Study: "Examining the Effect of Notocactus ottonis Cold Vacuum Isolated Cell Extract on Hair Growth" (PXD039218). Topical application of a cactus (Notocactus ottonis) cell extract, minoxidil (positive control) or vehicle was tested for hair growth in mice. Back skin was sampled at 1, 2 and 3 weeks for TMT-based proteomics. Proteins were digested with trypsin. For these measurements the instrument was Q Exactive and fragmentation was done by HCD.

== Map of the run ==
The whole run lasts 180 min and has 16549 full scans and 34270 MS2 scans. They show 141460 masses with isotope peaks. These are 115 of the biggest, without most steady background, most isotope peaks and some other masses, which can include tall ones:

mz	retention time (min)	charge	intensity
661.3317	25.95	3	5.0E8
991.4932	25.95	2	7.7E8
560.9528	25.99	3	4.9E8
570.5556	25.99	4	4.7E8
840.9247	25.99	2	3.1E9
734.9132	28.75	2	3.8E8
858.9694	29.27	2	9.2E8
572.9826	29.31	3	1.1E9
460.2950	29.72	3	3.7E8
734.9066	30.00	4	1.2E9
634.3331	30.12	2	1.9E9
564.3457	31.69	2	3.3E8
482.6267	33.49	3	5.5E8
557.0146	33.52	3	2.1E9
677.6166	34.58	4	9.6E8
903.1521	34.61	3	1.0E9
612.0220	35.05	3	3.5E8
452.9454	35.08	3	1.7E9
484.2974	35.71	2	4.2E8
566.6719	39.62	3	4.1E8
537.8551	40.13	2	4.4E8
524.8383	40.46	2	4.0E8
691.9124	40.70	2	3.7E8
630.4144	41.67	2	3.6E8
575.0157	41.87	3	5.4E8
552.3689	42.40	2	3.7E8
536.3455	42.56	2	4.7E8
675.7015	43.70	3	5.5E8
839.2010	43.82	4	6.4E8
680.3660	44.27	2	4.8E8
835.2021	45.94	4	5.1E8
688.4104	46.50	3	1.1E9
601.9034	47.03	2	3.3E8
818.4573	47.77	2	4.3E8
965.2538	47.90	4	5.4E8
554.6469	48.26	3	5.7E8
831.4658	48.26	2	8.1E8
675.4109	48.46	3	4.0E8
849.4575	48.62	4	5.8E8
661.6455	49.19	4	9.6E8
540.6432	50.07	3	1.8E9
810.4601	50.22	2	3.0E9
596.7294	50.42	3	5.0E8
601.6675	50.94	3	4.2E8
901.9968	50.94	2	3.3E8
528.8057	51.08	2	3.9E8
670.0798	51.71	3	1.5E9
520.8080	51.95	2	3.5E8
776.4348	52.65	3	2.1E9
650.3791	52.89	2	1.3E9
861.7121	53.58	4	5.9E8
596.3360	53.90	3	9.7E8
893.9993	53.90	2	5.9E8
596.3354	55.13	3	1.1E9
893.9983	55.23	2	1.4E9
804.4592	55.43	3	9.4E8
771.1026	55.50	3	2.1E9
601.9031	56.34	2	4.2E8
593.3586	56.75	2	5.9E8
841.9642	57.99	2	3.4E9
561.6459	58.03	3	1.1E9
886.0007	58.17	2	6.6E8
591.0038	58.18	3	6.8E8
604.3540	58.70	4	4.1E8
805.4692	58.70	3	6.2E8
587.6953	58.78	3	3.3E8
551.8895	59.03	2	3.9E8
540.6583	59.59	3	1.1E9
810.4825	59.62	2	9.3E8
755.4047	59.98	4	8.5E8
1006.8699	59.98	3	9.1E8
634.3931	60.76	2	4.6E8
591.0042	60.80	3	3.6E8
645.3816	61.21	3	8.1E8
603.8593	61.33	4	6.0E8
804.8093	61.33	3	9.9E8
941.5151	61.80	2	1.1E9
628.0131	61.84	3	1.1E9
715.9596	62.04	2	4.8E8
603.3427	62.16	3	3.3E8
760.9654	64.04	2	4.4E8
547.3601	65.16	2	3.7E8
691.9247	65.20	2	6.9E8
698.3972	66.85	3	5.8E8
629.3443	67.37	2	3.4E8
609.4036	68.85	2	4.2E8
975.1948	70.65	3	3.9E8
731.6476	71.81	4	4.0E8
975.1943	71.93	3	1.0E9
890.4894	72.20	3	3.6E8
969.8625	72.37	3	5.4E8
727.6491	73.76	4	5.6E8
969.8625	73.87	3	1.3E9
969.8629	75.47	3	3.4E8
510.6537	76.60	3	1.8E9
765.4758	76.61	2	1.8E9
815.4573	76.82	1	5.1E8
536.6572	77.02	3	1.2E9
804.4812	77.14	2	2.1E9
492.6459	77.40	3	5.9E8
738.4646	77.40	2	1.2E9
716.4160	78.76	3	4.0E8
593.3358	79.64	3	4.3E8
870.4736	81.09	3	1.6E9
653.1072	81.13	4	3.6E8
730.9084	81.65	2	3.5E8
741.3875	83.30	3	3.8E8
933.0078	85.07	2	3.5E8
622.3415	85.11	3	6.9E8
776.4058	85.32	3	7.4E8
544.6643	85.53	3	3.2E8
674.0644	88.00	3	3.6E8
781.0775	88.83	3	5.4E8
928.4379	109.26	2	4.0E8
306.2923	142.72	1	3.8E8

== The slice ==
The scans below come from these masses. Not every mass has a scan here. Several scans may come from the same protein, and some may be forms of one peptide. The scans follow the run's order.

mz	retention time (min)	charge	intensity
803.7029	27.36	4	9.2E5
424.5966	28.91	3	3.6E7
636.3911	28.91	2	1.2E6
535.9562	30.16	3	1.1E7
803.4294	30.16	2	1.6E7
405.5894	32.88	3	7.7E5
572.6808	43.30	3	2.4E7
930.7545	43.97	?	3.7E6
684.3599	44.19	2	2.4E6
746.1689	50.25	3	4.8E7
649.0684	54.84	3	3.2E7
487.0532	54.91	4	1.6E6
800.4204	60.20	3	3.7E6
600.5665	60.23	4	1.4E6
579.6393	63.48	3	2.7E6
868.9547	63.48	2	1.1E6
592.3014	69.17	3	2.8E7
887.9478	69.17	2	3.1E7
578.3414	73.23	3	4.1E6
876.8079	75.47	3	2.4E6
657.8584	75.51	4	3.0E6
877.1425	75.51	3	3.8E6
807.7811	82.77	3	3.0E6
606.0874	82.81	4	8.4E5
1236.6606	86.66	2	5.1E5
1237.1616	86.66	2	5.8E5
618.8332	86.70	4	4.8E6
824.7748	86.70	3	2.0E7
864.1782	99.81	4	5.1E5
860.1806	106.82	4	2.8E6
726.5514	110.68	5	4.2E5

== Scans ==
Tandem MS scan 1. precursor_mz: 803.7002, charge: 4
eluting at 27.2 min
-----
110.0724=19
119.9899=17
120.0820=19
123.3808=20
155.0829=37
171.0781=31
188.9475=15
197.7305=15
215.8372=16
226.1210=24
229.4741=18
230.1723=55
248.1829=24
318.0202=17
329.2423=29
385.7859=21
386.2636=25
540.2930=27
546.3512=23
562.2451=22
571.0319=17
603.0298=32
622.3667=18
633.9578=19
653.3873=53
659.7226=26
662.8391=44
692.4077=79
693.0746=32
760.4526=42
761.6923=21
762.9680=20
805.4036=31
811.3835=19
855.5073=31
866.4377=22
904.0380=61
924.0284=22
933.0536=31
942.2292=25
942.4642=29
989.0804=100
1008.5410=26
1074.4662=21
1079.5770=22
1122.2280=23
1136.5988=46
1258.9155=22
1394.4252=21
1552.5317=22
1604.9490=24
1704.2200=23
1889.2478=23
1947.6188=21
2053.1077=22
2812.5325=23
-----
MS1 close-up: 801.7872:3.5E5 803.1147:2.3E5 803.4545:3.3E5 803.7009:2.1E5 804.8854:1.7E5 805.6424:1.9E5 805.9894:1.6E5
Top candidate: unknown

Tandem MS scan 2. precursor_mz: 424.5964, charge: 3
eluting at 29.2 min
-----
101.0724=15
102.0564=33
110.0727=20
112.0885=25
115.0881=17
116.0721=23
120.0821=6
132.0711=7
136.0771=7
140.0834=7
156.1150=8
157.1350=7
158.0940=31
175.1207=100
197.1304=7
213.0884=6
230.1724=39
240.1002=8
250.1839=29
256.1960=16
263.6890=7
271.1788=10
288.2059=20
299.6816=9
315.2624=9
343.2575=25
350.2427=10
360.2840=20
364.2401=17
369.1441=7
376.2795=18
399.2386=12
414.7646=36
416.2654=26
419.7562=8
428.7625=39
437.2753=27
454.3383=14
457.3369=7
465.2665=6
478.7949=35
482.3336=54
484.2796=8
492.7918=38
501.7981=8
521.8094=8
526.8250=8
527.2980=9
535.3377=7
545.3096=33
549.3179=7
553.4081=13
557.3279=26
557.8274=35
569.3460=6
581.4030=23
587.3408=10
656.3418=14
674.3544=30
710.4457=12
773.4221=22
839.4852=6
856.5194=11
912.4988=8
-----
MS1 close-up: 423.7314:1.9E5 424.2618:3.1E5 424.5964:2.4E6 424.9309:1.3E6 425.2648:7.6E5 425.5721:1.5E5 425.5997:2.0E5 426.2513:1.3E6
Top candidate: (+229.16)-LRVEEQLR, very strong
Protein: Trichohyalin (Tchh, A0A0B4J1F9, Mus musculus)
Ion assignments:
175.1207 → y1
482.3336 → b2-NH3
428.7625 → b5²⁺
230.1724 → tag ion
492.7918 → b6²⁺
545.3096 → y4
102.0564 → E immonium
158.0940 → y1-NH3
674.3544 → y5
250.1839 → b2²⁺
416.2654 → y3
343.2575 → b1
112.0885 → R-NH3 immonium
581.4030 → b3-NH3
773.4221 → y6
288.2059 → y2
364.2401 → b4²⁺
101.0724 → Q immonium
656.3418 → y5-H2O
710.4457 → b4-NH3
399.2386 → y3-NH3
856.5194 → b5
271.1788 → y2-NH3
315.2624 → a1
527.2980 → y4-H2O
484.2796 → b6-NH3²⁺
419.7562 → b5-H2O²⁺
912.4988 → y7-NH3
465.2665 → y7²⁺
839.4852 → b5-NH3

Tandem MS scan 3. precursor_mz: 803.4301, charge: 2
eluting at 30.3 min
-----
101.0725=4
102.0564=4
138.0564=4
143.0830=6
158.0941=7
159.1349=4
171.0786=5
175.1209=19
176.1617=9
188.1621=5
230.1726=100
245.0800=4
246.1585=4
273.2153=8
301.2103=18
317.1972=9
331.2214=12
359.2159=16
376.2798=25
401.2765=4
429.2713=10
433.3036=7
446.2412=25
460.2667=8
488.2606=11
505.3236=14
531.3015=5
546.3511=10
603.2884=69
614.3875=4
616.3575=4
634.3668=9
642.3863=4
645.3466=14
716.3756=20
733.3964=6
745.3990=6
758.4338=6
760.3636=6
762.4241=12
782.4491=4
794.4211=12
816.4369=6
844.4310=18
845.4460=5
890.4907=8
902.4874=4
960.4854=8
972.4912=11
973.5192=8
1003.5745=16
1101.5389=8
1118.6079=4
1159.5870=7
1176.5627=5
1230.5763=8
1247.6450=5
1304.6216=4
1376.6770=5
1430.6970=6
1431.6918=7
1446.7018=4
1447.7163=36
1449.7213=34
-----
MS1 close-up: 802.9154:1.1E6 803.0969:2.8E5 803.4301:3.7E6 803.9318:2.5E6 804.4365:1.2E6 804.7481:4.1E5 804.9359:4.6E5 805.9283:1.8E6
Top candidate: (+229.16)-EEDLQQEEK(+229.16), very strong
Protein: Trichohyalin (Tchh, A0A0B4J1F9, Mus musculus)
Ion assignments:
230.1726 → tag ion
603.2884 → b3
376.2798 → y1
716.3756 → b4
844.4310 → b5
359.2159 → b1
1003.5745 → y6
505.3236 → y2
331.2214 → a1
794.4211 → precursor-H2O²⁺
762.4241 → y4
488.2606 → b2
972.4912 → b6
634.3668 → y3
890.4907 → y5
1230.5763 → b8
1101.5389 → b7
460.2667 → a2
816.4369 → a5
745.3990 → y4-NH3
1247.6450 → y8
101.0725 → Q immonium
1118.6079 → y7
616.3575 → y3-H2O
102.0564 → E immonium

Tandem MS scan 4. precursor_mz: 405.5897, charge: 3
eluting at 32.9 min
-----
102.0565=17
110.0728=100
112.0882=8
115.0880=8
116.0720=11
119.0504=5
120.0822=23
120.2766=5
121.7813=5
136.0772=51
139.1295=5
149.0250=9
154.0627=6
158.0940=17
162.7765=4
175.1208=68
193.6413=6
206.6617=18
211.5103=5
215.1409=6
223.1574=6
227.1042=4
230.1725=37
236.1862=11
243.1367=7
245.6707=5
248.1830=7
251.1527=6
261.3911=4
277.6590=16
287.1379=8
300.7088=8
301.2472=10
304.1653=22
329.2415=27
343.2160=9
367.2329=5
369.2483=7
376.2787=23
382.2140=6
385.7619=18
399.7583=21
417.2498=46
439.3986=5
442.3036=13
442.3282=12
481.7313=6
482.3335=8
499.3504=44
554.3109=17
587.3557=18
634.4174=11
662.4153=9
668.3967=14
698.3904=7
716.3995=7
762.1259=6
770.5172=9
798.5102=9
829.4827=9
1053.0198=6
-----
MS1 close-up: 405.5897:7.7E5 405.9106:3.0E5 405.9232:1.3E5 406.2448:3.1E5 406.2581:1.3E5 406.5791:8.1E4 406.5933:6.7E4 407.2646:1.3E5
Top candidate: (+229.16)-RIEGLIER, very strong
Protein: Cullin-3 (Cul3, Q9JLV5, Mus musculus)
Ion assignments:
175.1208 → y1
417.2498 → y3
230.1725 → tag ion
304.1653 → y2
399.7583 → b5²⁺
587.3557 → y5
102.0565 → E immonium
158.0940 → y1-NH3
668.3967 → b4-NH3
770.5172 → a5
343.2160 → b4²⁺
829.4827 → y7
798.5102 → b5
482.3335 → b2-NH3
287.1379 → y2-NH3
112.0882 → R-NH3 immonium
716.3995 → y6
698.3904 → y6-H2O
193.6413 → b1²⁺

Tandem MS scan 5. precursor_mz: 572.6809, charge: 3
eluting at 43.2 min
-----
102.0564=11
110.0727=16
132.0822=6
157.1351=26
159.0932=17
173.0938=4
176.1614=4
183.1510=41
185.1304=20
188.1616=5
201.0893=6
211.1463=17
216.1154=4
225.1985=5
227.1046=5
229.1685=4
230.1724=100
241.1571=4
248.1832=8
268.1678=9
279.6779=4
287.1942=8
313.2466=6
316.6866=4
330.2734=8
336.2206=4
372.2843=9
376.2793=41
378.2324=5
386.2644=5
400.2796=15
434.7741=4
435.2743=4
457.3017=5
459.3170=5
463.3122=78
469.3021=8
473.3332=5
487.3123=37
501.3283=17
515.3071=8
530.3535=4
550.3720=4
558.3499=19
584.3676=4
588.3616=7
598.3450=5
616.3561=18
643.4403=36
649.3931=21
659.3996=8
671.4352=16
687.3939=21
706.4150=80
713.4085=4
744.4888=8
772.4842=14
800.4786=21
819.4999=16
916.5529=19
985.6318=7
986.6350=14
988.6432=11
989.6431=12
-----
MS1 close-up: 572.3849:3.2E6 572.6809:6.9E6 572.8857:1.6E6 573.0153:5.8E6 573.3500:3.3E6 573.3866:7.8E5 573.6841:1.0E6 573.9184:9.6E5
Top candidate: LAEK(+229.16)EPLGWSK(+229.16), very strong
Protein: Trichohyalin (Tchh, A0A0B4J1F9, Mus musculus)
Ion assignments:
230.1724 → tag ion
706.4150 → y4
463.3122 → y2
376.2793 → y1
643.4403 → a4
157.1351 → a2
800.4786 → b5
687.3939 → int AEK(+229.16)E
649.3931 → y3
185.1304 → b2
558.3499 → int AEK(+229.16)
916.5529 → y6
616.3561 → int EK(+229.16)E
159.0932 → W immonium
819.4999 → y5
671.4352 → b4
772.4842 → a5
102.0564 → E immonium
268.1678 → int PLG
598.3450 → int EK(+229.16)E-H2O
336.2206 → b4²⁺
584.3676 → int K(+229.16)EP
316.6866 → y3-NH3²⁺
713.4085 → int EK(+229.16)EP

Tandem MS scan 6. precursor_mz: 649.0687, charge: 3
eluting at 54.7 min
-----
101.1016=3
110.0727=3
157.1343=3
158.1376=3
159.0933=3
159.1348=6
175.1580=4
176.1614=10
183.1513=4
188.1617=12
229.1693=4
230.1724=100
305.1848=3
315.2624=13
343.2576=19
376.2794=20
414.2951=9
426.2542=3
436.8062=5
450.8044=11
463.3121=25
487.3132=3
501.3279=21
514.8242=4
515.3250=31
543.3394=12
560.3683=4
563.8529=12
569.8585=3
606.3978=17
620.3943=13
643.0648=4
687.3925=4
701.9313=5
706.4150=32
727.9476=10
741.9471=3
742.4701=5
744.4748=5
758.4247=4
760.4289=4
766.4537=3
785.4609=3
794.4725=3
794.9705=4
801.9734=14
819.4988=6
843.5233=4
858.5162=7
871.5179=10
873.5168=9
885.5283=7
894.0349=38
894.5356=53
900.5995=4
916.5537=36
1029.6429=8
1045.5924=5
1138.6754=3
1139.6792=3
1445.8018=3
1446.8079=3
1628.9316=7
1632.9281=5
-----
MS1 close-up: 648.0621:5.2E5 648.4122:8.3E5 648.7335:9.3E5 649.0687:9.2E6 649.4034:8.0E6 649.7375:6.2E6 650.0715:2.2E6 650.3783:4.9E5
Against scan 5, this peptide measures about 229.16 Da heavier. Shared peaks include that scan's y1, y2, y4, y5 and y6. Shifted by that mass, divided by the ion's charge: that scan's b2 to 414.2951, b4 to 900.5995, b4²⁺ to 450.8044, b5 to 1029.6429.
Top candidate: (+229.16)-LAEK(+229.16)EPLGWSK(+229.16), very strong
Protein: Trichohyalin (Tchh, A0A0B4J1F9, Mus musculus)
Ion assignments:
230.1724 → tag ion
916.5537 → y6
706.4150 → y4
515.3250 → b5²⁺
463.3121 → y2
376.2794 → y1
343.2576 → b1
801.9734 → y10²⁺
315.2624 → a1
620.3943 → b7²⁺
543.3394 → b3
563.8529 → b6²⁺
450.8044 → b4²⁺
414.2951 → b2
1029.6429 → b5
819.4988 → y5
701.9313 → y8²⁺
1045.5924 → y7
687.3925 → int AEK(+229.16)E
900.5995 → b4
643.0648 → precursor-H2O³⁺
766.4537 → y9²⁺
487.3132 → int EK(+229.16)
785.4609 → b10²⁺
159.0933 → W immonium
741.9471 → b9²⁺

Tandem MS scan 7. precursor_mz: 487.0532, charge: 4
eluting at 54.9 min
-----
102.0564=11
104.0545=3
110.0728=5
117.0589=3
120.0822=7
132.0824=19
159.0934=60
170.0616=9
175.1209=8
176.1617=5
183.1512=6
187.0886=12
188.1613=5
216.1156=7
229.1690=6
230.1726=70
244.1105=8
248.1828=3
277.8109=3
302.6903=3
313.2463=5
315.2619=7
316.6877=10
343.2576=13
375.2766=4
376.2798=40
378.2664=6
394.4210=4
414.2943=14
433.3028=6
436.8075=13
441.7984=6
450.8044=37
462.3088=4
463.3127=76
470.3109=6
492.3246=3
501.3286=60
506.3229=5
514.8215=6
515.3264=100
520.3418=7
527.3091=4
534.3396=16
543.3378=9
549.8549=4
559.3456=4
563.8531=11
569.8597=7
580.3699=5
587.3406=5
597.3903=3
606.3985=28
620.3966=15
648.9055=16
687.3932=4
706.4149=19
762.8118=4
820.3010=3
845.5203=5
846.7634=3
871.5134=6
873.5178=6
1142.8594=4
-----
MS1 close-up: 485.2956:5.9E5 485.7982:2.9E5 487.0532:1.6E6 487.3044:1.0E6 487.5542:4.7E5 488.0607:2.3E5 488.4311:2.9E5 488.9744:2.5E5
The same neutral mass as scan 6, in a different charge state and at about the same time. The peaks in common include that scan's b3, b4²⁺, b5²⁺, b6²⁺, b7²⁺, y1, y2 and y4.
Top candidate: (+229.16)-LAEK(+229.16)EPLGWSK(+229.16), very strong
Protein: Trichohyalin (Tchh, A0A0B4J1F9, Mus musculus)
Ion assignments:
515.3264 → b5²⁺
463.3127 → y2
230.1726 → tag ion
159.0934 → W immonium
376.2798 → y1
450.8044 → b4²⁺
706.4149 → y4
648.9055 → b8²⁺
620.3966 → b7²⁺
414.2943 → b2
343.2576 → b1
563.8531 → b6²⁺
102.0564 → E immonium
316.6877 → y3-NH3²⁺
543.3378 → b3
244.1105 → int GW
315.2619 → a1
216.1156 → int GW-CO
441.7984 → b4-H2O²⁺
506.3229 → b5-H2O²⁺
687.3932 → int AEK(+229.16)E

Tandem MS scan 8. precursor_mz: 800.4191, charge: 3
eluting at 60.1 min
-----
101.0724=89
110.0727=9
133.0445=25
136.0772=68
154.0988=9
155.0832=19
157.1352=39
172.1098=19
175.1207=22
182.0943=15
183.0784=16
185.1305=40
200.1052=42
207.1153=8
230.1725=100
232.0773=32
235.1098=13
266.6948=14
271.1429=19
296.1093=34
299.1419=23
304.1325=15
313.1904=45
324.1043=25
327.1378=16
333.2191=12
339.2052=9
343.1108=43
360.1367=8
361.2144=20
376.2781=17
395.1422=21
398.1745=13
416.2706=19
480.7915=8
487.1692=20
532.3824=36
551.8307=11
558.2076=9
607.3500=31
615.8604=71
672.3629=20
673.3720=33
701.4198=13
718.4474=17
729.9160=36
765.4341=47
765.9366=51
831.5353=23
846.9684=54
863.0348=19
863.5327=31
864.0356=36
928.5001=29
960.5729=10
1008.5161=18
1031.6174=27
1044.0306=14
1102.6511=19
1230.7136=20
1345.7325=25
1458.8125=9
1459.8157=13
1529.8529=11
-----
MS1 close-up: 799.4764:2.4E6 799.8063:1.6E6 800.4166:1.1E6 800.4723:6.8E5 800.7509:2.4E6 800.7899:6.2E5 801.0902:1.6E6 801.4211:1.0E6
Top candidate: IAQAC(+57.02)YYALDQAAELGEK(+229.16)R, very strong
Protein: Trichohyalin (Tchh, A0A0B4J1F9, Mus musculus)
Ion assignments:
230.1725 → tag ion
101.0724 → Q immonium
615.8604 → y9²⁺
136.0772 → Y immonium
846.9684 → y13²⁺
765.9366 → y12²⁺ iso1
765.4341 → y12²⁺
313.1904 → b3
200.1052 → int AQ
185.1305 → b2
157.1352 → a2
532.3824 → y2
729.9160 → y11²⁺
296.1093 → int C(+57.02)Y-CO
673.3720 → y10²⁺
232.0773 → int AC(+57.02)
607.3500 → y9-NH3²⁺
928.5001 → y14²⁺
1031.6174 → y7
1345.7325 → y10
133.0445 → C(cam) immonium
324.1043 → int C(+57.02)Y
831.5353 → y5
299.1419 → int YY-CO
175.1207 → y1
395.1422 → int AC(+57.02)Y
1230.7136 → y9
487.1692 → int C(+57.02)YY
1102.6511 → y8
416.2706 → y5²⁺
172.1098 → int AQ-CO
271.1429 → int AQA
1008.5161 → y15²⁺
718.4474 → y4
327.1378 → int YY
1044.0306 → y16²⁺
266.6948 → y2²⁺
701.4198 → y4-NH3
398.1745 → int YYA
235.1098 → int YA
1459.8157 → y11 iso1
1529.8529 → y12
551.8307 → y8²⁺
960.5729 → y6
558.2076 → int AC(+57.02)YY
1458.8125 → y11
360.1367 → int QAC(+57.02)
207.1153 → int YA-CO
480.7915 → y6²⁺

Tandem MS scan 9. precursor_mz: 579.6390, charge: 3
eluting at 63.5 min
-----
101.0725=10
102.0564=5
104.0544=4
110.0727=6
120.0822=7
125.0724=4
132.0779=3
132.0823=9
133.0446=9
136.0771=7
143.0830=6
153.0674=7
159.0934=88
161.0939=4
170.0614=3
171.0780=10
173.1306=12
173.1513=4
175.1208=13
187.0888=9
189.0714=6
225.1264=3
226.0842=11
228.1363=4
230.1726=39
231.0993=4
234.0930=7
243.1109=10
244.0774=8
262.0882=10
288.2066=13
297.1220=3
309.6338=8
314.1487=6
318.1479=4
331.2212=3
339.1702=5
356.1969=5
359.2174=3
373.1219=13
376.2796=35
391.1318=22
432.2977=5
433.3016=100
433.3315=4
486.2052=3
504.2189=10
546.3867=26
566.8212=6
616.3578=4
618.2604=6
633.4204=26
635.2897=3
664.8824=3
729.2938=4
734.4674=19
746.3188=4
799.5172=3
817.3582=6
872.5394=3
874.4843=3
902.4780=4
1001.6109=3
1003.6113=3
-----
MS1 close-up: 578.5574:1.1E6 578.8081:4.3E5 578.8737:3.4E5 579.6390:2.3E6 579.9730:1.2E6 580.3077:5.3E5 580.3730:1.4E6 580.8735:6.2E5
Top candidate: C(+57.02)TELNQAWTSLGK(+229.16), very strong
Protein: Spectrin alpha chain, non-erythrocytic 1 (Sptan1, P16546, Mus musculus)
Ion assignments:
433.3016 → y2
159.0934 → W immonium
230.1726 → tag ion
376.2796 → y1
633.4204 → y4
546.3867 → y3
391.1318 → b3
734.4674 → y5
373.1219 → b3-H2O
262.0882 → b2
504.2189 → b4
243.1109 → int NQ
101.0725 → Q immonium
133.0446 → a1
244.0774 → b2-H2O
234.0930 → a2
618.2604 → b5
314.1487 → int NQA
817.3582 → b7
102.0564 → E immonium
356.1969 → int LNQ
228.1363 → int LN
231.0993 → int TE
746.3188 → b6
729.2938 → b6-NH3
664.8824 → y10-H2O²⁺
486.2052 → b4-H2O

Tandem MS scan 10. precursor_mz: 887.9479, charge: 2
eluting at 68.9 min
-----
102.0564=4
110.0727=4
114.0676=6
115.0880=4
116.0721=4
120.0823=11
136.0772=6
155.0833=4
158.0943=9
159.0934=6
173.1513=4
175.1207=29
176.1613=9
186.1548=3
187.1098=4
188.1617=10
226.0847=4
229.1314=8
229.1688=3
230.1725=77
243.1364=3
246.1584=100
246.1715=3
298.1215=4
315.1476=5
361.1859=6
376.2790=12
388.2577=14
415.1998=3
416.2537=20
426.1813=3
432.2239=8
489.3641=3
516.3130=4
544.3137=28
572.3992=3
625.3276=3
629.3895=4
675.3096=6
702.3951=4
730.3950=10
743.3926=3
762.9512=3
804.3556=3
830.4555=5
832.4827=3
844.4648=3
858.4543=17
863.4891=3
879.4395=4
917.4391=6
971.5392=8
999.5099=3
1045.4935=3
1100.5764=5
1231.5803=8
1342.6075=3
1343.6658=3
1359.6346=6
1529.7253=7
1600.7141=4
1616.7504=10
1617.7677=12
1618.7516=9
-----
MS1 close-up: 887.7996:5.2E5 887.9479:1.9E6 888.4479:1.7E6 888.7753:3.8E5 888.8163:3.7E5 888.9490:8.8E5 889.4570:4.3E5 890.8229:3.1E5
Top candidate: (+229.16)-WQWQLENEADAR, very strong
Protein: Trichohyalin (Tchh, A0A0B4J1F9, Mus musculus)
Ion assignments:
246.1584 → y2
230.1725 → tag ion
175.1207 → y1
544.3137 → b2
416.2537 → b1
858.4543 → b4
388.2577 → a1
730.3950 → b3
158.0943 → y1-NH3
229.1314 → y2-NH3
971.5392 → b5
1231.5803 → y10
432.2239 → y4
1529.7253 → b10
361.1859 → y3
159.0934 → W immonium
1359.6346 → y11
675.3096 → y6
917.4391 → y8
830.4555 → a4
1100.5764 → b6
315.1476 → int QW
102.0564 → E immonium
516.3130 → a2
702.3951 → a3
879.4395 → precursor-NH3²⁺
1045.4935 → y9
1343.6658 → b8
1342.6075 → y11-NH3
243.1364 → int LE
415.1998 → y4-NH3
804.3556 → y7

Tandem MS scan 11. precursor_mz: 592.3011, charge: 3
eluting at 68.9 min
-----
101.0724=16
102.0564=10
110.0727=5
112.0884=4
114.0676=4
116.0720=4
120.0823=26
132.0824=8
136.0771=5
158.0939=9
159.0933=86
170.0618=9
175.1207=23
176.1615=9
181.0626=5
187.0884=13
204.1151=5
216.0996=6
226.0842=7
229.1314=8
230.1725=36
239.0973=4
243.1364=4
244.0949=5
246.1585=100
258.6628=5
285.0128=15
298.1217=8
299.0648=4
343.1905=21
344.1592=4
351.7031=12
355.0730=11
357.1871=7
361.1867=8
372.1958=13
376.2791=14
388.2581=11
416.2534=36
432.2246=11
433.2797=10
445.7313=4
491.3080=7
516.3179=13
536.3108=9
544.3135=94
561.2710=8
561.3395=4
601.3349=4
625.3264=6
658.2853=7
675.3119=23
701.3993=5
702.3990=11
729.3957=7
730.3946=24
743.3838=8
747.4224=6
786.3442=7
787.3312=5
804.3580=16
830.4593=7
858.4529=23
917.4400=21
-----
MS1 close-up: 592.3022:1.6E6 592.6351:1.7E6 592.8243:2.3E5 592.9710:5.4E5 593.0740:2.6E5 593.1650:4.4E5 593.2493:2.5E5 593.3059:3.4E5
Same neutral mass as scan 10, at another charge and at about the same time. The peaks in common include that scan's b4, y1, y2, y3, y4, y6, y7 and y8.
Top candidate: (+229.16)-WQWQLENEADAR, very strong
Protein: Trichohyalin (Tchh, A0A0B4J1F9, Mus musculus)
Ion assignments:
246.1585 → y2
544.3135 → b2
159.0933 → W immonium
230.1725 → tag ion
416.2534 → b1
730.3946 → b3
175.1207 → y1
675.3119 → y6
858.4529 → b4
917.4400 → y8
804.3580 → y7
101.0724 → Q immonium
516.3179 → a2
432.2246 → y4
388.2581 → a1
702.3990 → a3
102.0564 → E immonium
158.0939 → y1-NH3
361.1867 → y3
561.2710 → y5
229.1314 → y2-NH3
786.3442 → y7-H2O
830.4593 → a4
658.2853 → y6-NH3
226.0842 → int EN-H2O
216.0996 → int EN-CO
244.0949 → int EN
787.3312 → y7-NH3
243.1364 → int LE
112.0884 → R-NH3 immonium
344.1592 → y3-NH3

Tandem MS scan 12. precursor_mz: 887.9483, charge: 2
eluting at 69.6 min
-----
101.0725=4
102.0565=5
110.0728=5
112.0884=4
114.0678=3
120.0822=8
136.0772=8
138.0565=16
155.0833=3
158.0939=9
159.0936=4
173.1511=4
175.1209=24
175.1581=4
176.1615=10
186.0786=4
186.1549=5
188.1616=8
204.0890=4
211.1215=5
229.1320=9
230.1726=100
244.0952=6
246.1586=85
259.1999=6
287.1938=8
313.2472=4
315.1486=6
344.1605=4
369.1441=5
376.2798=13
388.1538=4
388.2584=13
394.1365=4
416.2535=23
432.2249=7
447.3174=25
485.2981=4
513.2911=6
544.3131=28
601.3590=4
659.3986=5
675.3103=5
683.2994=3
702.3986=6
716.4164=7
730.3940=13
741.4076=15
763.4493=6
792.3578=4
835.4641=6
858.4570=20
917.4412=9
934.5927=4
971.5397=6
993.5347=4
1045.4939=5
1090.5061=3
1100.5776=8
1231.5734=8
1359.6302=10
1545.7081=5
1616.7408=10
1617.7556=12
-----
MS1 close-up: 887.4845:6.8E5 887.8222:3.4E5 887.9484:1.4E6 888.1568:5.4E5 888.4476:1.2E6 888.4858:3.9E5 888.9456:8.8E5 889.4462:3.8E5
Same neutral mass as scan 11, in a different charge state. Shared peaks include scan 11's b2, b3, b4, y1, y2, y4, y6 and y8.
Top candidate: (+229.16)-WQWQLENEADAR, very strong
Protein: Trichohyalin (Tchh, A0A0B4J1F9, Mus musculus)
Ion assignments:
230.1726 → tag ion
246.1586 → y2
544.3131 → b2
175.1209 → y1
416.2535 → b1
858.4570 → b4
388.2584 → a1
730.3940 → b3
1359.6302 → y11
229.1320 → y2-NH3
917.4412 → y8
158.0939 → y1-NH3
1231.5734 → y10
1100.5776 → b6
432.2249 → y4
971.5397 → b5
315.1486 → int QW
702.3986 → a3
244.0952 → int EN
1045.4939 → y9
675.3103 → y6
102.0565 → E immonium
159.0936 → W immonium
344.1605 → y3-NH3
112.0884 → R-NH3 immonium
101.0725 → Q immonium

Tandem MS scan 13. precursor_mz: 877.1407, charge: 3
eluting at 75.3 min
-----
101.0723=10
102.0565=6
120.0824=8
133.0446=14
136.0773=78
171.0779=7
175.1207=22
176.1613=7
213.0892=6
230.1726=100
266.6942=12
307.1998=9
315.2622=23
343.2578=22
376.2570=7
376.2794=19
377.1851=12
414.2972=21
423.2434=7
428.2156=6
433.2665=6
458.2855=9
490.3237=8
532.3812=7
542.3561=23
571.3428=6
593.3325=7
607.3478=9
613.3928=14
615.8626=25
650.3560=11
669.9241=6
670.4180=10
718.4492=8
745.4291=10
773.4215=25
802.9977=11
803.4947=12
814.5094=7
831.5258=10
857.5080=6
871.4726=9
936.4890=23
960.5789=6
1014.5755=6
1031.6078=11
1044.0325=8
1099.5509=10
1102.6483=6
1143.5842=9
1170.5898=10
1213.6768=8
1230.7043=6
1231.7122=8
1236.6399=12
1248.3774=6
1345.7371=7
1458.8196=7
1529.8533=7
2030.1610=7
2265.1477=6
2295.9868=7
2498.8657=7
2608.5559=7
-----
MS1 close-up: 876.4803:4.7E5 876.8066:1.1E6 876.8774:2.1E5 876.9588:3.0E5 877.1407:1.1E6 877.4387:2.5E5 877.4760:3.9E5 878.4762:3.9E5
Top candidate: (+229.16)-IAQAC(+57.02)YYALDQAAELGEK(+229.16)R as its M+1 isotope, very strong
Protein: Trichohyalin (Tchh, A0A0B4J1F9, Mus musculus)
Ion assignments:
230.1726 → tag ion
136.0773 → Y immonium
773.4215 → b5
615.8626 → y9²⁺
936.4890 → b6
315.2622 → a1
542.3561 → b3
175.1207 → y1
343.2578 → b1
414.2972 → b2
613.3928 → b4
133.0446 → C(cam) immonium
266.6942 → y2²⁺
1031.6078 → y7
1099.5509 → b7
831.5258 → y5
101.0723 → Q immonium
1170.5898 → b8
745.4291 → a5
1143.5842 → y18²⁺
607.3478 → y9-NH3²⁺
718.4492 → y4
1213.6768 → y9-NH3
1231.7122 → y9 iso1
1044.0325 → y16²⁺
1345.7371 → y10
814.5094 → y5-NH3
1458.8196 → y11
1529.8533 → y12
532.3812 → y2
1230.7043 → y9
1102.6483 → y8
428.2156 → int ALDQ
960.5789 → y6
102.0565 → E immonium
1014.5755 → y7-NH3

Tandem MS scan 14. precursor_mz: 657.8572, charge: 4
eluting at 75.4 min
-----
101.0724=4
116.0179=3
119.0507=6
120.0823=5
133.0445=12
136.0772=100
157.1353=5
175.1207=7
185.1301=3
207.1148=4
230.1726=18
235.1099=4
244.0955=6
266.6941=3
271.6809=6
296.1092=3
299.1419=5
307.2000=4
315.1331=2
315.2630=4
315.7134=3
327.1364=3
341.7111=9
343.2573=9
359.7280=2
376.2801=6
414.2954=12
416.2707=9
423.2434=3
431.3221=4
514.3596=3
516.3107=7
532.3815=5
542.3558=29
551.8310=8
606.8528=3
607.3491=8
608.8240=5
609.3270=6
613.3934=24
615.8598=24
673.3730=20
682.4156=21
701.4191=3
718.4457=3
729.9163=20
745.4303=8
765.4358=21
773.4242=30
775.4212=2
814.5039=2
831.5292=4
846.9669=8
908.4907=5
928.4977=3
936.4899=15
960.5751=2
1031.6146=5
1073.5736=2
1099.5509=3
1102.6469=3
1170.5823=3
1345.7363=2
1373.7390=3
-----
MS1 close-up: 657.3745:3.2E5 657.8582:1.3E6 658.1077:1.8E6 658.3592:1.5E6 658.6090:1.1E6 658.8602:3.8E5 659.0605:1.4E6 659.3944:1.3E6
Relative to scan 8, the neutral mass is about 229.16 Da heavier. Recurring here: that scan's y8²⁺, y9²⁺, y10, y10²⁺, y11²⁺, y12²⁺, y13²⁺ and y14²⁺. Moved by the same mass: scan 8's b2 to 414.2954, b3 to 542.3558.
Top candidate: (+229.16)-IAQAC(+57.02)YYALDQAAELGEK(+229.16)R, very strong
Protein: Trichohyalin (Tchh, A0A0B4J1F9, Mus musculus)
Ion assignments:
136.0772 → Y immonium
773.4242 → b5
542.3558 → b3
615.8598 → y9²⁺
613.3934 → b4
765.4358 → y12²⁺
673.3730 → y10²⁺
729.9163 → y11²⁺
230.1726 → tag ion
936.4899 → b6
133.0445 → C(cam) immonium
414.2954 → b2
343.2573 → b1
416.2707 → y5²⁺
745.4303 → a5
846.9669 → y13²⁺
607.3491 → y9-NH3²⁺
551.8310 → y8²⁺
516.3107 → y7²⁺
175.1207 → y1
244.0955 → int DQ
157.1353 → int AL-CO
532.3815 → y2
908.4907 → a6
1031.6146 → y7
299.1419 → int YY-CO
101.0724 → Q immonium
235.1099 → int YA
207.1148 → int YA-CO
831.5292 → y5
315.2630 → a1
327.1364 → int YY
701.4191 → y4-NH3
514.3596 → a3
1102.6469 → y8
606.8528 → y9-H2O²⁺
266.6941 → y2²⁺
928.4977 → y14²⁺
718.4457 → y4
1170.5823 → b8
185.1301 → int AL
1099.5509 → b7
359.7280 → y4²⁺
315.1331 → int DQA
1345.7363 → y10
814.5039 → y5-NH3
960.5751 → y6

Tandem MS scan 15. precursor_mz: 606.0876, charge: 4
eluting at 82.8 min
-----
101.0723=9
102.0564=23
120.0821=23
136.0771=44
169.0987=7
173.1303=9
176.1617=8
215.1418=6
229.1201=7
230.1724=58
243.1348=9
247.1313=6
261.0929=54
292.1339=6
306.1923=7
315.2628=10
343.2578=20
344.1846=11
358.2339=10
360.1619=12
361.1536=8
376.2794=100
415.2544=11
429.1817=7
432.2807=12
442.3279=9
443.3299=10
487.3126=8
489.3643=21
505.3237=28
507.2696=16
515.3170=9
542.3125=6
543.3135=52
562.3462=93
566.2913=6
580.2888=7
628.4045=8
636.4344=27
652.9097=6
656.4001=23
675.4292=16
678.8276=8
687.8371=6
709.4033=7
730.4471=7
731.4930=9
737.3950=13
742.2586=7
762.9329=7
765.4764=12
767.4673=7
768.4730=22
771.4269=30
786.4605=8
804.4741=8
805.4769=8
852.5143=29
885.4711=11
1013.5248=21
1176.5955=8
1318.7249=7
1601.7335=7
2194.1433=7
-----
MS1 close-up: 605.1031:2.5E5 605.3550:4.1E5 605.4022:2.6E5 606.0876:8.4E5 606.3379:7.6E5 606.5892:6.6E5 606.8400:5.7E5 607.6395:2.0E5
Top candidate: (+229.16)-QGQIDNQYQSLLELGEK(+229.16), very strong
Protein: a variant or close relative of Spectrin alpha chain, non-erythrocytic 1 (Sptan1, P16546, Mus musculus)
Ion assignments:
376.2794 → y1
562.3462 → y3
230.1724 → tag ion
543.3135 → b3
136.0771 → Y immonium
771.4269 → b5
505.3237 → y2
656.4001 → b4
102.0564 → E immonium
1013.5248 → b7
675.4292 → y4
885.4711 → b6
415.2544 → b2
358.2339 → b1
515.3170 → a3
101.0723 → Q immonium
243.1348 → int LE
487.3126 → y2-H2O
628.4045 → a4
1176.5955 → b8
805.4769 → y5 iso1
804.4741 → y5
786.4605 → y5-H2O
229.1201 → int ID
215.1418 → int LE-CO
292.1339 → int QY

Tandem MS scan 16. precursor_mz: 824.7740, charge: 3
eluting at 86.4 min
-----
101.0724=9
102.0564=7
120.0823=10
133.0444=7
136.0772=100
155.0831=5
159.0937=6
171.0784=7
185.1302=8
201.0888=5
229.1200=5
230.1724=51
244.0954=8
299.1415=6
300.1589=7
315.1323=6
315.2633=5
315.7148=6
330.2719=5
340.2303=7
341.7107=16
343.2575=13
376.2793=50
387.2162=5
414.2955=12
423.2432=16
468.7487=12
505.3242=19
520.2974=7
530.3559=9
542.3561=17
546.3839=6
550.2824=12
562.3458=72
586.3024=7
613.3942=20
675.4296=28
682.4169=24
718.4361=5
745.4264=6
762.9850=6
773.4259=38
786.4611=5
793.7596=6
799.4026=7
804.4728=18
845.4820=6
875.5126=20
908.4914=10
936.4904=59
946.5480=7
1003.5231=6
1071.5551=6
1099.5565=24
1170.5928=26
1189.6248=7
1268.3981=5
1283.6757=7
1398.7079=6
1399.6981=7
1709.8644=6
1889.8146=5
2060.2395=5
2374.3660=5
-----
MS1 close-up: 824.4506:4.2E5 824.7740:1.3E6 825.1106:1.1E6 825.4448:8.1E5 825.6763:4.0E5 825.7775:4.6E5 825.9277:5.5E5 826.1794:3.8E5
Compared with scan 14, the neutral mass is about 156.10 Da lighter. Shared peaks include that scan's b1, b2, b3, b4, b5, b6, b7 and b8. Moved by the same mass: that scan's y2 to 376.2793 (y1 here), y4 to 562.3458 (y3 here), y5 to 675.4296 (y4 here), y6 to 804.4728 (y5 here), y7 to 875.5126 (y6 here).
Top candidate: (+229.16)-IAQAC(+57.02)YYALDQAAELGEK(+229.16), very strong
Protein: Trichohyalin (Tchh, A0A0B4J1F9, Mus musculus)
Ion assignments:
136.0772 → Y immonium
562.3458 → y3
936.4904 → b6
230.1724 → tag ion
376.2793 → y1
773.4259 → b5
675.4296 → y4
1170.5928 → b8
1099.5565 → b7
875.5126 → y6
613.3942 → b4
505.3242 → y2
804.4728 → y5
542.3561 → b3
343.2575 → b1
414.2955 → b2
908.4914 → a6
101.0724 → Q immonium
244.0954 → int DQ
185.1302 → int AL
300.1589 → int ALD
946.5480 → y7
1283.6757 → b9
133.0444 → C(cam) immonium
102.0564 → E immonium
1071.5551 → a7
315.1323 → int DQA
1398.7079 → b10
745.4264 → a5
786.4611 → y5-H2O
201.0888 → int AE
315.2633 → a1
229.1200 → int LD

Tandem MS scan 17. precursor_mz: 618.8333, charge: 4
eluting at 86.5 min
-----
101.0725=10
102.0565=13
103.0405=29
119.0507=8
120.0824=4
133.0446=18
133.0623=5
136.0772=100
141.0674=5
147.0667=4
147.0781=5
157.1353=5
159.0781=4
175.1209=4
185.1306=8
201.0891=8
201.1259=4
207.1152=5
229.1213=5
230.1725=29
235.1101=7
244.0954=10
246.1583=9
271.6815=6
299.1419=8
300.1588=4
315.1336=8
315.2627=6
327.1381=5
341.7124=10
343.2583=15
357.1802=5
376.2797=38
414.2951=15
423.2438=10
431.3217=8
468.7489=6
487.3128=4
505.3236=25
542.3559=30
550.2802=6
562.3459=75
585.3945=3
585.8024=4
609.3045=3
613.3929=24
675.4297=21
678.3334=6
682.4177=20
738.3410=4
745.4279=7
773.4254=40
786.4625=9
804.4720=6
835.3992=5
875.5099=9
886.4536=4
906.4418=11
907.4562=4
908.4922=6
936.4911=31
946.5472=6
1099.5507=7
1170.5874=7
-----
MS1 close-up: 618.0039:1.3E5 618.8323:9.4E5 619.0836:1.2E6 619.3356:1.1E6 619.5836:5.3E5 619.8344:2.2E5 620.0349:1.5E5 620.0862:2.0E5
Same neutral mass as scan 16, at another charge and at about the same time. The peaks in common include scan 16's b8, y1, y2, y3, y4, y5, y6 and y7.
Top candidate: (+229.16)-IAQAC(+57.02)YYALDQAAELGEK(+229.16), very strong
Protein: Trichohyalin (Tchh, A0A0B4J1F9, Mus musculus)
Ion assignments:
136.0772 → Y immonium
562.3459 → y3
773.4254 → b5
376.2797 → y1
936.4911 → b6
542.3559 → b3
230.1725 → tag ion
505.3236 → y2
613.3929 → b4
675.4297 → y4
133.0446 → C(cam) immonium
343.2583 → b1
414.2951 → b2
102.0565 → E immonium
244.0954 → int DQ
101.0725 → Q immonium
786.4625 → y5-H2O
875.5099 → y6
315.1336 → int DQA
185.1306 → int AL
201.0891 → int AE
299.1419 → int YY-CO
745.4279 → a5
1099.5507 → b7
1170.5874 → b8
235.1101 → int YA
315.2627 → a1
804.4720 → y5
946.5472 → y7
908.4922 → a6
207.1152 → int YA-CO
357.1802 → int LDQ
327.1381 → int YY
229.1213 → int LD
157.1353 → int AL-CO
300.1588 → int ALD
201.1259 → int LD-CO
487.3128 → y2-H2O
585.3945 → a4

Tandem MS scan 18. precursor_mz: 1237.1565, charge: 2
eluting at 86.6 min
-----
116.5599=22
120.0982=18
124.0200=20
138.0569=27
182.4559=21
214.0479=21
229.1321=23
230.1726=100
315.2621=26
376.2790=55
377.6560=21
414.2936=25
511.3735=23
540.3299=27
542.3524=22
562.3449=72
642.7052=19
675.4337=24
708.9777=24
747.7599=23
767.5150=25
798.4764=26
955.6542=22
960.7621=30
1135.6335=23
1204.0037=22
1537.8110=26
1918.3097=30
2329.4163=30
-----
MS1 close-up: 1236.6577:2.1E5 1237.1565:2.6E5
Top candidate: (+229.16)-IAQAC(+57.02)YYALDQAAELGEK(+229.16) as its M+1 isotope, moderate; or (+229.16)-IAQAC(+57.02)YYALDQ(+0.98)AAELGEK(+229.16), very weak
Protein: Trichohyalin (Tchh, A0A0B4J1F9, Mus musculus)
Ion assignments for the first candidate:
230.1726 → tag ion
562.3449 → y3
376.2790 → y1
315.2621 → a1
414.2936 → b2
675.4337 → y4
542.3524 → b3

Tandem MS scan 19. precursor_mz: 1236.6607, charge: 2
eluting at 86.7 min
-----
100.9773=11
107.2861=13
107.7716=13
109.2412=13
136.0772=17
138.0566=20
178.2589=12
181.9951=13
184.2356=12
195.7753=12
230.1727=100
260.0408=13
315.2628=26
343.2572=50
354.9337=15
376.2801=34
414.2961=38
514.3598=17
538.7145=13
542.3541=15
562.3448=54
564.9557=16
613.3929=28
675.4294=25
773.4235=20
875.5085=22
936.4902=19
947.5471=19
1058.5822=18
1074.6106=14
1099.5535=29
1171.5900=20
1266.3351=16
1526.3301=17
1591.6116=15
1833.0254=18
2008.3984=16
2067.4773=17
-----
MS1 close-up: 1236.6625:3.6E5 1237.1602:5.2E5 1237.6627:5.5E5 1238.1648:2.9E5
Same neutral mass as scan 17, in a different charge state and at about the same time. Recurring here: that scan's b4, b5, b6, b7, y1, y3, y4 and y6.
Top candidate: (+229.16)-IAQAC(+57.02)YYALDQAAELGEK(+229.16), very strong
Protein: Trichohyalin (Tchh, A0A0B4J1F9, Mus musculus)
Ion assignments:
230.1727 → tag ion
562.3448 → y3
343.2572 → b1
414.2961 → b2
376.2801 → y1
1099.5535 → b7
613.3929 → b4
315.2628 → a1
675.4294 → y4
875.5085 → y6
773.4235 → b5
936.4902 → b6
514.3598 → a3
136.0772 → Y immonium
542.3541 → b3
1074.6106 → y8

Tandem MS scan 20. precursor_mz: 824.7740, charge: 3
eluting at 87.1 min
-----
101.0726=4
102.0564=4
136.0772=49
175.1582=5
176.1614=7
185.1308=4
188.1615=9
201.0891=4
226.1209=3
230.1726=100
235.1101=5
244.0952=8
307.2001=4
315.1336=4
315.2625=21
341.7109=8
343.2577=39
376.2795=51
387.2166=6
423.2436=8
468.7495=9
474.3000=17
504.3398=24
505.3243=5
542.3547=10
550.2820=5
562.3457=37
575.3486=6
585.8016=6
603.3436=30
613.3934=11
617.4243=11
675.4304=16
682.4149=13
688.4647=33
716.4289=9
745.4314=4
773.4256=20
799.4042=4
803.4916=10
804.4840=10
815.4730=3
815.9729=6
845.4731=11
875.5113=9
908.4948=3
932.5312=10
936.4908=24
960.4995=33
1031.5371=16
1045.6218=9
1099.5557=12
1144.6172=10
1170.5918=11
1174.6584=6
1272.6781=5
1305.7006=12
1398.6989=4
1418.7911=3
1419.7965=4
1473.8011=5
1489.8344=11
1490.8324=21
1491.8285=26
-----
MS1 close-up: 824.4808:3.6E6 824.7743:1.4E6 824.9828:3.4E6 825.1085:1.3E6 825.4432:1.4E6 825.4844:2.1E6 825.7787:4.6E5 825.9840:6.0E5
The same precursor as scan 16. Recurring here: scan 16's b7, b8, b10, y1, y2, y3, y4 and y6.
Top candidate: (+229.16)-IAQAC(+57.02)YYALDQAAELGEK(+229.16), very strong
Protein: Trichohyalin (Tchh, A0A0B4J1F9, Mus musculus)
Ion assignments:
230.1726 → tag ion
376.2795 → y1
136.0772 → Y immonium
343.2577 → b1
562.3457 → y3
936.4908 → b6
315.2625 → a1
773.4256 → b5
675.4304 → y4
1099.5557 → b7
1170.5918 → b8
613.3934 → b4
542.3547 → b3
875.5113 → y6
505.3243 → y2
315.1336 → int DQA
745.4314 → a5
102.0564 → E immonium
101.0726 → Q immonium
1398.6989 → b10
908.4948 → a6
Looks chimeric with: (+229.16)-LMELEDALQK(+229.16) [z=2] - b2 474.3000, y2 504.3398, b3 603.3436, y3 617.4243, y4 688.4647, b4 716.4289, y5 803.4916, b5 845.4731, y6 932.5312, b6 960.4995, b7 1031.5371, y7 1045.6218, b8 1144.6172, y8 1174.6584, b9 1272.6781, y9 1305.7006

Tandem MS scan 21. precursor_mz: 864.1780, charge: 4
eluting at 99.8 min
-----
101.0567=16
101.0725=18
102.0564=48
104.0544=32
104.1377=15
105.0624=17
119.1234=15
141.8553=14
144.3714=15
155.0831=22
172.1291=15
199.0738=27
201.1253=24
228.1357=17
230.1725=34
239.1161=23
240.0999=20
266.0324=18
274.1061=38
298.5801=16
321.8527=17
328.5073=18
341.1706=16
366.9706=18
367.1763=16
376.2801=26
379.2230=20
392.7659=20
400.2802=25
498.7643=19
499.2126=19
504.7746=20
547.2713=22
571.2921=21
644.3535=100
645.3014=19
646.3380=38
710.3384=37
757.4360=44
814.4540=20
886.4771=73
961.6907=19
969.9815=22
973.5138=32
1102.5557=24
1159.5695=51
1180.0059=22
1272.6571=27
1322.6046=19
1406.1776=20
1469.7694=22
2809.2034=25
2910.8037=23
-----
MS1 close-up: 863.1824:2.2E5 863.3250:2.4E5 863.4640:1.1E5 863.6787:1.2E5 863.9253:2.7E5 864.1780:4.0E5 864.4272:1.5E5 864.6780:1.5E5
Top candidate: (+229.16)-VAEDLESEGLMAEEVQAVQQQEVYGAM(+15.99)PR as its M+2 isotope, moderate; or (+229.16)-VAEDLESEGLMAEEVQAVQQQEVYGAMP(+15.99)R as its M+2 isotope, very weak
Protein: Spectrin alpha chain, non-erythrocytic 1 (Sptan1, P16546, Mus musculus)
Ion assignments for the first candidate:
644.3535 → b4
886.4771 → b6
1159.5695 → b9
102.0564 → E immonium
757.4360 → b5
646.3380 → y6-CH4SO
274.1061 → int SEG
710.3384 → y6
230.1725 → tag ion
973.5138 → b7
104.0544 → M immonium
1272.6571 → b10
400.2802 → b2
1102.5557 → b8
547.2713 → y5
1322.6046 → y11
101.0725 → Q immonium

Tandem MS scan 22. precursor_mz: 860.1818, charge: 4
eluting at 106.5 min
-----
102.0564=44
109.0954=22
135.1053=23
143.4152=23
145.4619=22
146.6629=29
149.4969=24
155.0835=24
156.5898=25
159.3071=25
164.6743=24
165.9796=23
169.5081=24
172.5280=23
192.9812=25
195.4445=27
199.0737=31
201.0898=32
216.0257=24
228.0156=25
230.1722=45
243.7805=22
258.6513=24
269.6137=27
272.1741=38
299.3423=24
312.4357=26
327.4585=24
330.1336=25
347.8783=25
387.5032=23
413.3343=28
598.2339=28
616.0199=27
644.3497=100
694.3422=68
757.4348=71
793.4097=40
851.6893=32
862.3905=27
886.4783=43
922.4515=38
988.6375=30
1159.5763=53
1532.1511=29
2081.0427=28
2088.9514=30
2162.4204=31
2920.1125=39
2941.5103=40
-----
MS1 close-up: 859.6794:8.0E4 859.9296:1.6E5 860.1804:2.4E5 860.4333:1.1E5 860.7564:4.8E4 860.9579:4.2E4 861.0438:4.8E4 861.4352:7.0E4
Top candidate: (+229.16)-VAEDLESEGLMAEEVQAVQQQEVYGAMPR as its M+2 isotope, strong
Protein: Spectrin alpha chain, non-erythrocytic 1 (Sptan1, P16546, Mus musculus)
Ion assignments:
644.3497 → b4
757.4348 → b5
694.3422 → y6
1159.5763 → b9
230.1722 → tag ion
102.0564 → E immonium
886.4783 → b6
793.4097 → y7
272.1741 → y2
922.4515 → y8
330.1336 → int AEE

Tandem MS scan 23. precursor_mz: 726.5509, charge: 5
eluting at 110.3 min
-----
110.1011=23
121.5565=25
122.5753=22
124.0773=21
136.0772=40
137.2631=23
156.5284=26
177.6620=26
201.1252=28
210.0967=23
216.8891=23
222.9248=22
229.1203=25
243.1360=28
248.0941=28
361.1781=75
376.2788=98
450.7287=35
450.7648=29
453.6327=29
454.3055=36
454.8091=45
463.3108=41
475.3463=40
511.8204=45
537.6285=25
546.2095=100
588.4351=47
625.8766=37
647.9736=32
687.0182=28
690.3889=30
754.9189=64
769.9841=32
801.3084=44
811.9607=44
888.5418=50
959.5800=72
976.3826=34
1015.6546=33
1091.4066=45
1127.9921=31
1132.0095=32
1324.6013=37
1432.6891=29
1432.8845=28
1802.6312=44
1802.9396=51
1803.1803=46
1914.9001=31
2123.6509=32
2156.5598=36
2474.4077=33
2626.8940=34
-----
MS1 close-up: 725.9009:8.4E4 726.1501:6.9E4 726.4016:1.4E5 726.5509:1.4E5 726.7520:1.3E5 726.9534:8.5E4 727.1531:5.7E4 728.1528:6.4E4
Top candidate: unknown

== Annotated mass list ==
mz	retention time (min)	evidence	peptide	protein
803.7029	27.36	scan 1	unknown	-
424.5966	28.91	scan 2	(+229.16)-LRVEEQLR	Tchh
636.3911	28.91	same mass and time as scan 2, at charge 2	(+229.16)-LRVEEQLR	Tchh
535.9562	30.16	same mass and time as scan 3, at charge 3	(+229.16)-EEDLQQEEK(+229.16)	Tchh
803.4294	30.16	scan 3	(+229.16)-EEDLQQEEK(+229.16)	Tchh
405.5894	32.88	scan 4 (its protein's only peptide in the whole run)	(+229.16)-RIEGLIER	Cul3 (rests on one peptide)
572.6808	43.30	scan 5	LAEK(+229.16)EPLGWSK(+229.16)	Tchh
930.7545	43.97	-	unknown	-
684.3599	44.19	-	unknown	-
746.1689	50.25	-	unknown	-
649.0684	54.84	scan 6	(+229.16)-LAEK(+229.16)EPLGWSK(+229.16)	Tchh
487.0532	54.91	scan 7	(+229.16)-LAEK(+229.16)EPLGWSK(+229.16)	Tchh
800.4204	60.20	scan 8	IAQAC(+57.02)YYALDQAAELGEK(+229.16)R	Tchh
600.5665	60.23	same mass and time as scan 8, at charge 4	IAQAC(+57.02)YYALDQAAELGEK(+229.16)R	Tchh
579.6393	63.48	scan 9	C(+57.02)TELNQAWTSLGK(+229.16)	Sptan1
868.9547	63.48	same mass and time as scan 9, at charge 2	C(+57.02)TELNQAWTSLGK(+229.16)	Sptan1
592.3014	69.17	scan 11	(+229.16)-WQWQLENEADAR	Tchh
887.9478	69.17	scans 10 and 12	(+229.16)-WQWQLENEADAR	Tchh
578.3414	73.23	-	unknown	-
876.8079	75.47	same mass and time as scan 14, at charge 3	(+229.16)-IAQAC(+57.02)YYALDQAAELGEK(+229.16)R	Tchh
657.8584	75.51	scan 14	(+229.16)-IAQAC(+57.02)YYALDQAAELGEK(+229.16)R	Tchh
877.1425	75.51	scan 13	(+229.16)-IAQAC(+57.02)YYALDQAAELGEK(+229.16)R as its M+1 isotope	Tchh
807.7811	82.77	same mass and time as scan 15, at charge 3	(+229.16)-QGQIDNQYQSLLELGEK(+229.16)	a variant or close relative of Sptan1
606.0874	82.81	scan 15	(+229.16)-QGQIDNQYQSLLELGEK(+229.16)	a variant or close relative of Sptan1
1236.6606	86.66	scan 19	(+229.16)-IAQAC(+57.02)YYALDQAAELGEK(+229.16)	Tchh
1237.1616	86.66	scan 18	(+229.16)-IAQAC(+57.02)YYALDQAAELGEK(+229.16) as its M+1 isotope (uncertain)	Tchh
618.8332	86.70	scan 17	(+229.16)-IAQAC(+57.02)YYALDQAAELGEK(+229.16)	Tchh
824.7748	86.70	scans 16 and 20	(+229.16)-IAQAC(+57.02)YYALDQAAELGEK(+229.16)	Tchh
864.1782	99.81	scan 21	(+229.16)-VAEDLESEGLMAEEVQAVQQQEVYGAM(+15.99)PR as its M+2 isotope (site uncertain)	Sptan1
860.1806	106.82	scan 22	(+229.16)-VAEDLESEGLMAEEVQAVQQQEVYGAMPR as its M+2 isotope	Sptan1
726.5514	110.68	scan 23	unknown	-

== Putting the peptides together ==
- Scans 2, 3, 5, 6, 7, 8, 10, 11, 12, 13, 14, 16, 17, 18, 19 and 20: 6 peptides of Trichohyalin (Tchh, A0A0B4J1F9, Mus musculus). These scans cover residues 81-99, 177-187, 382-393, 546-554 and 980-987 of its 1599 residues.
- Scans 9, 15, 21 and 22: 3 peptides of Spectrin alpha chain, non-erythrocytic 1 (Sptan1, P16546, Mus musculus) or of its close relatives.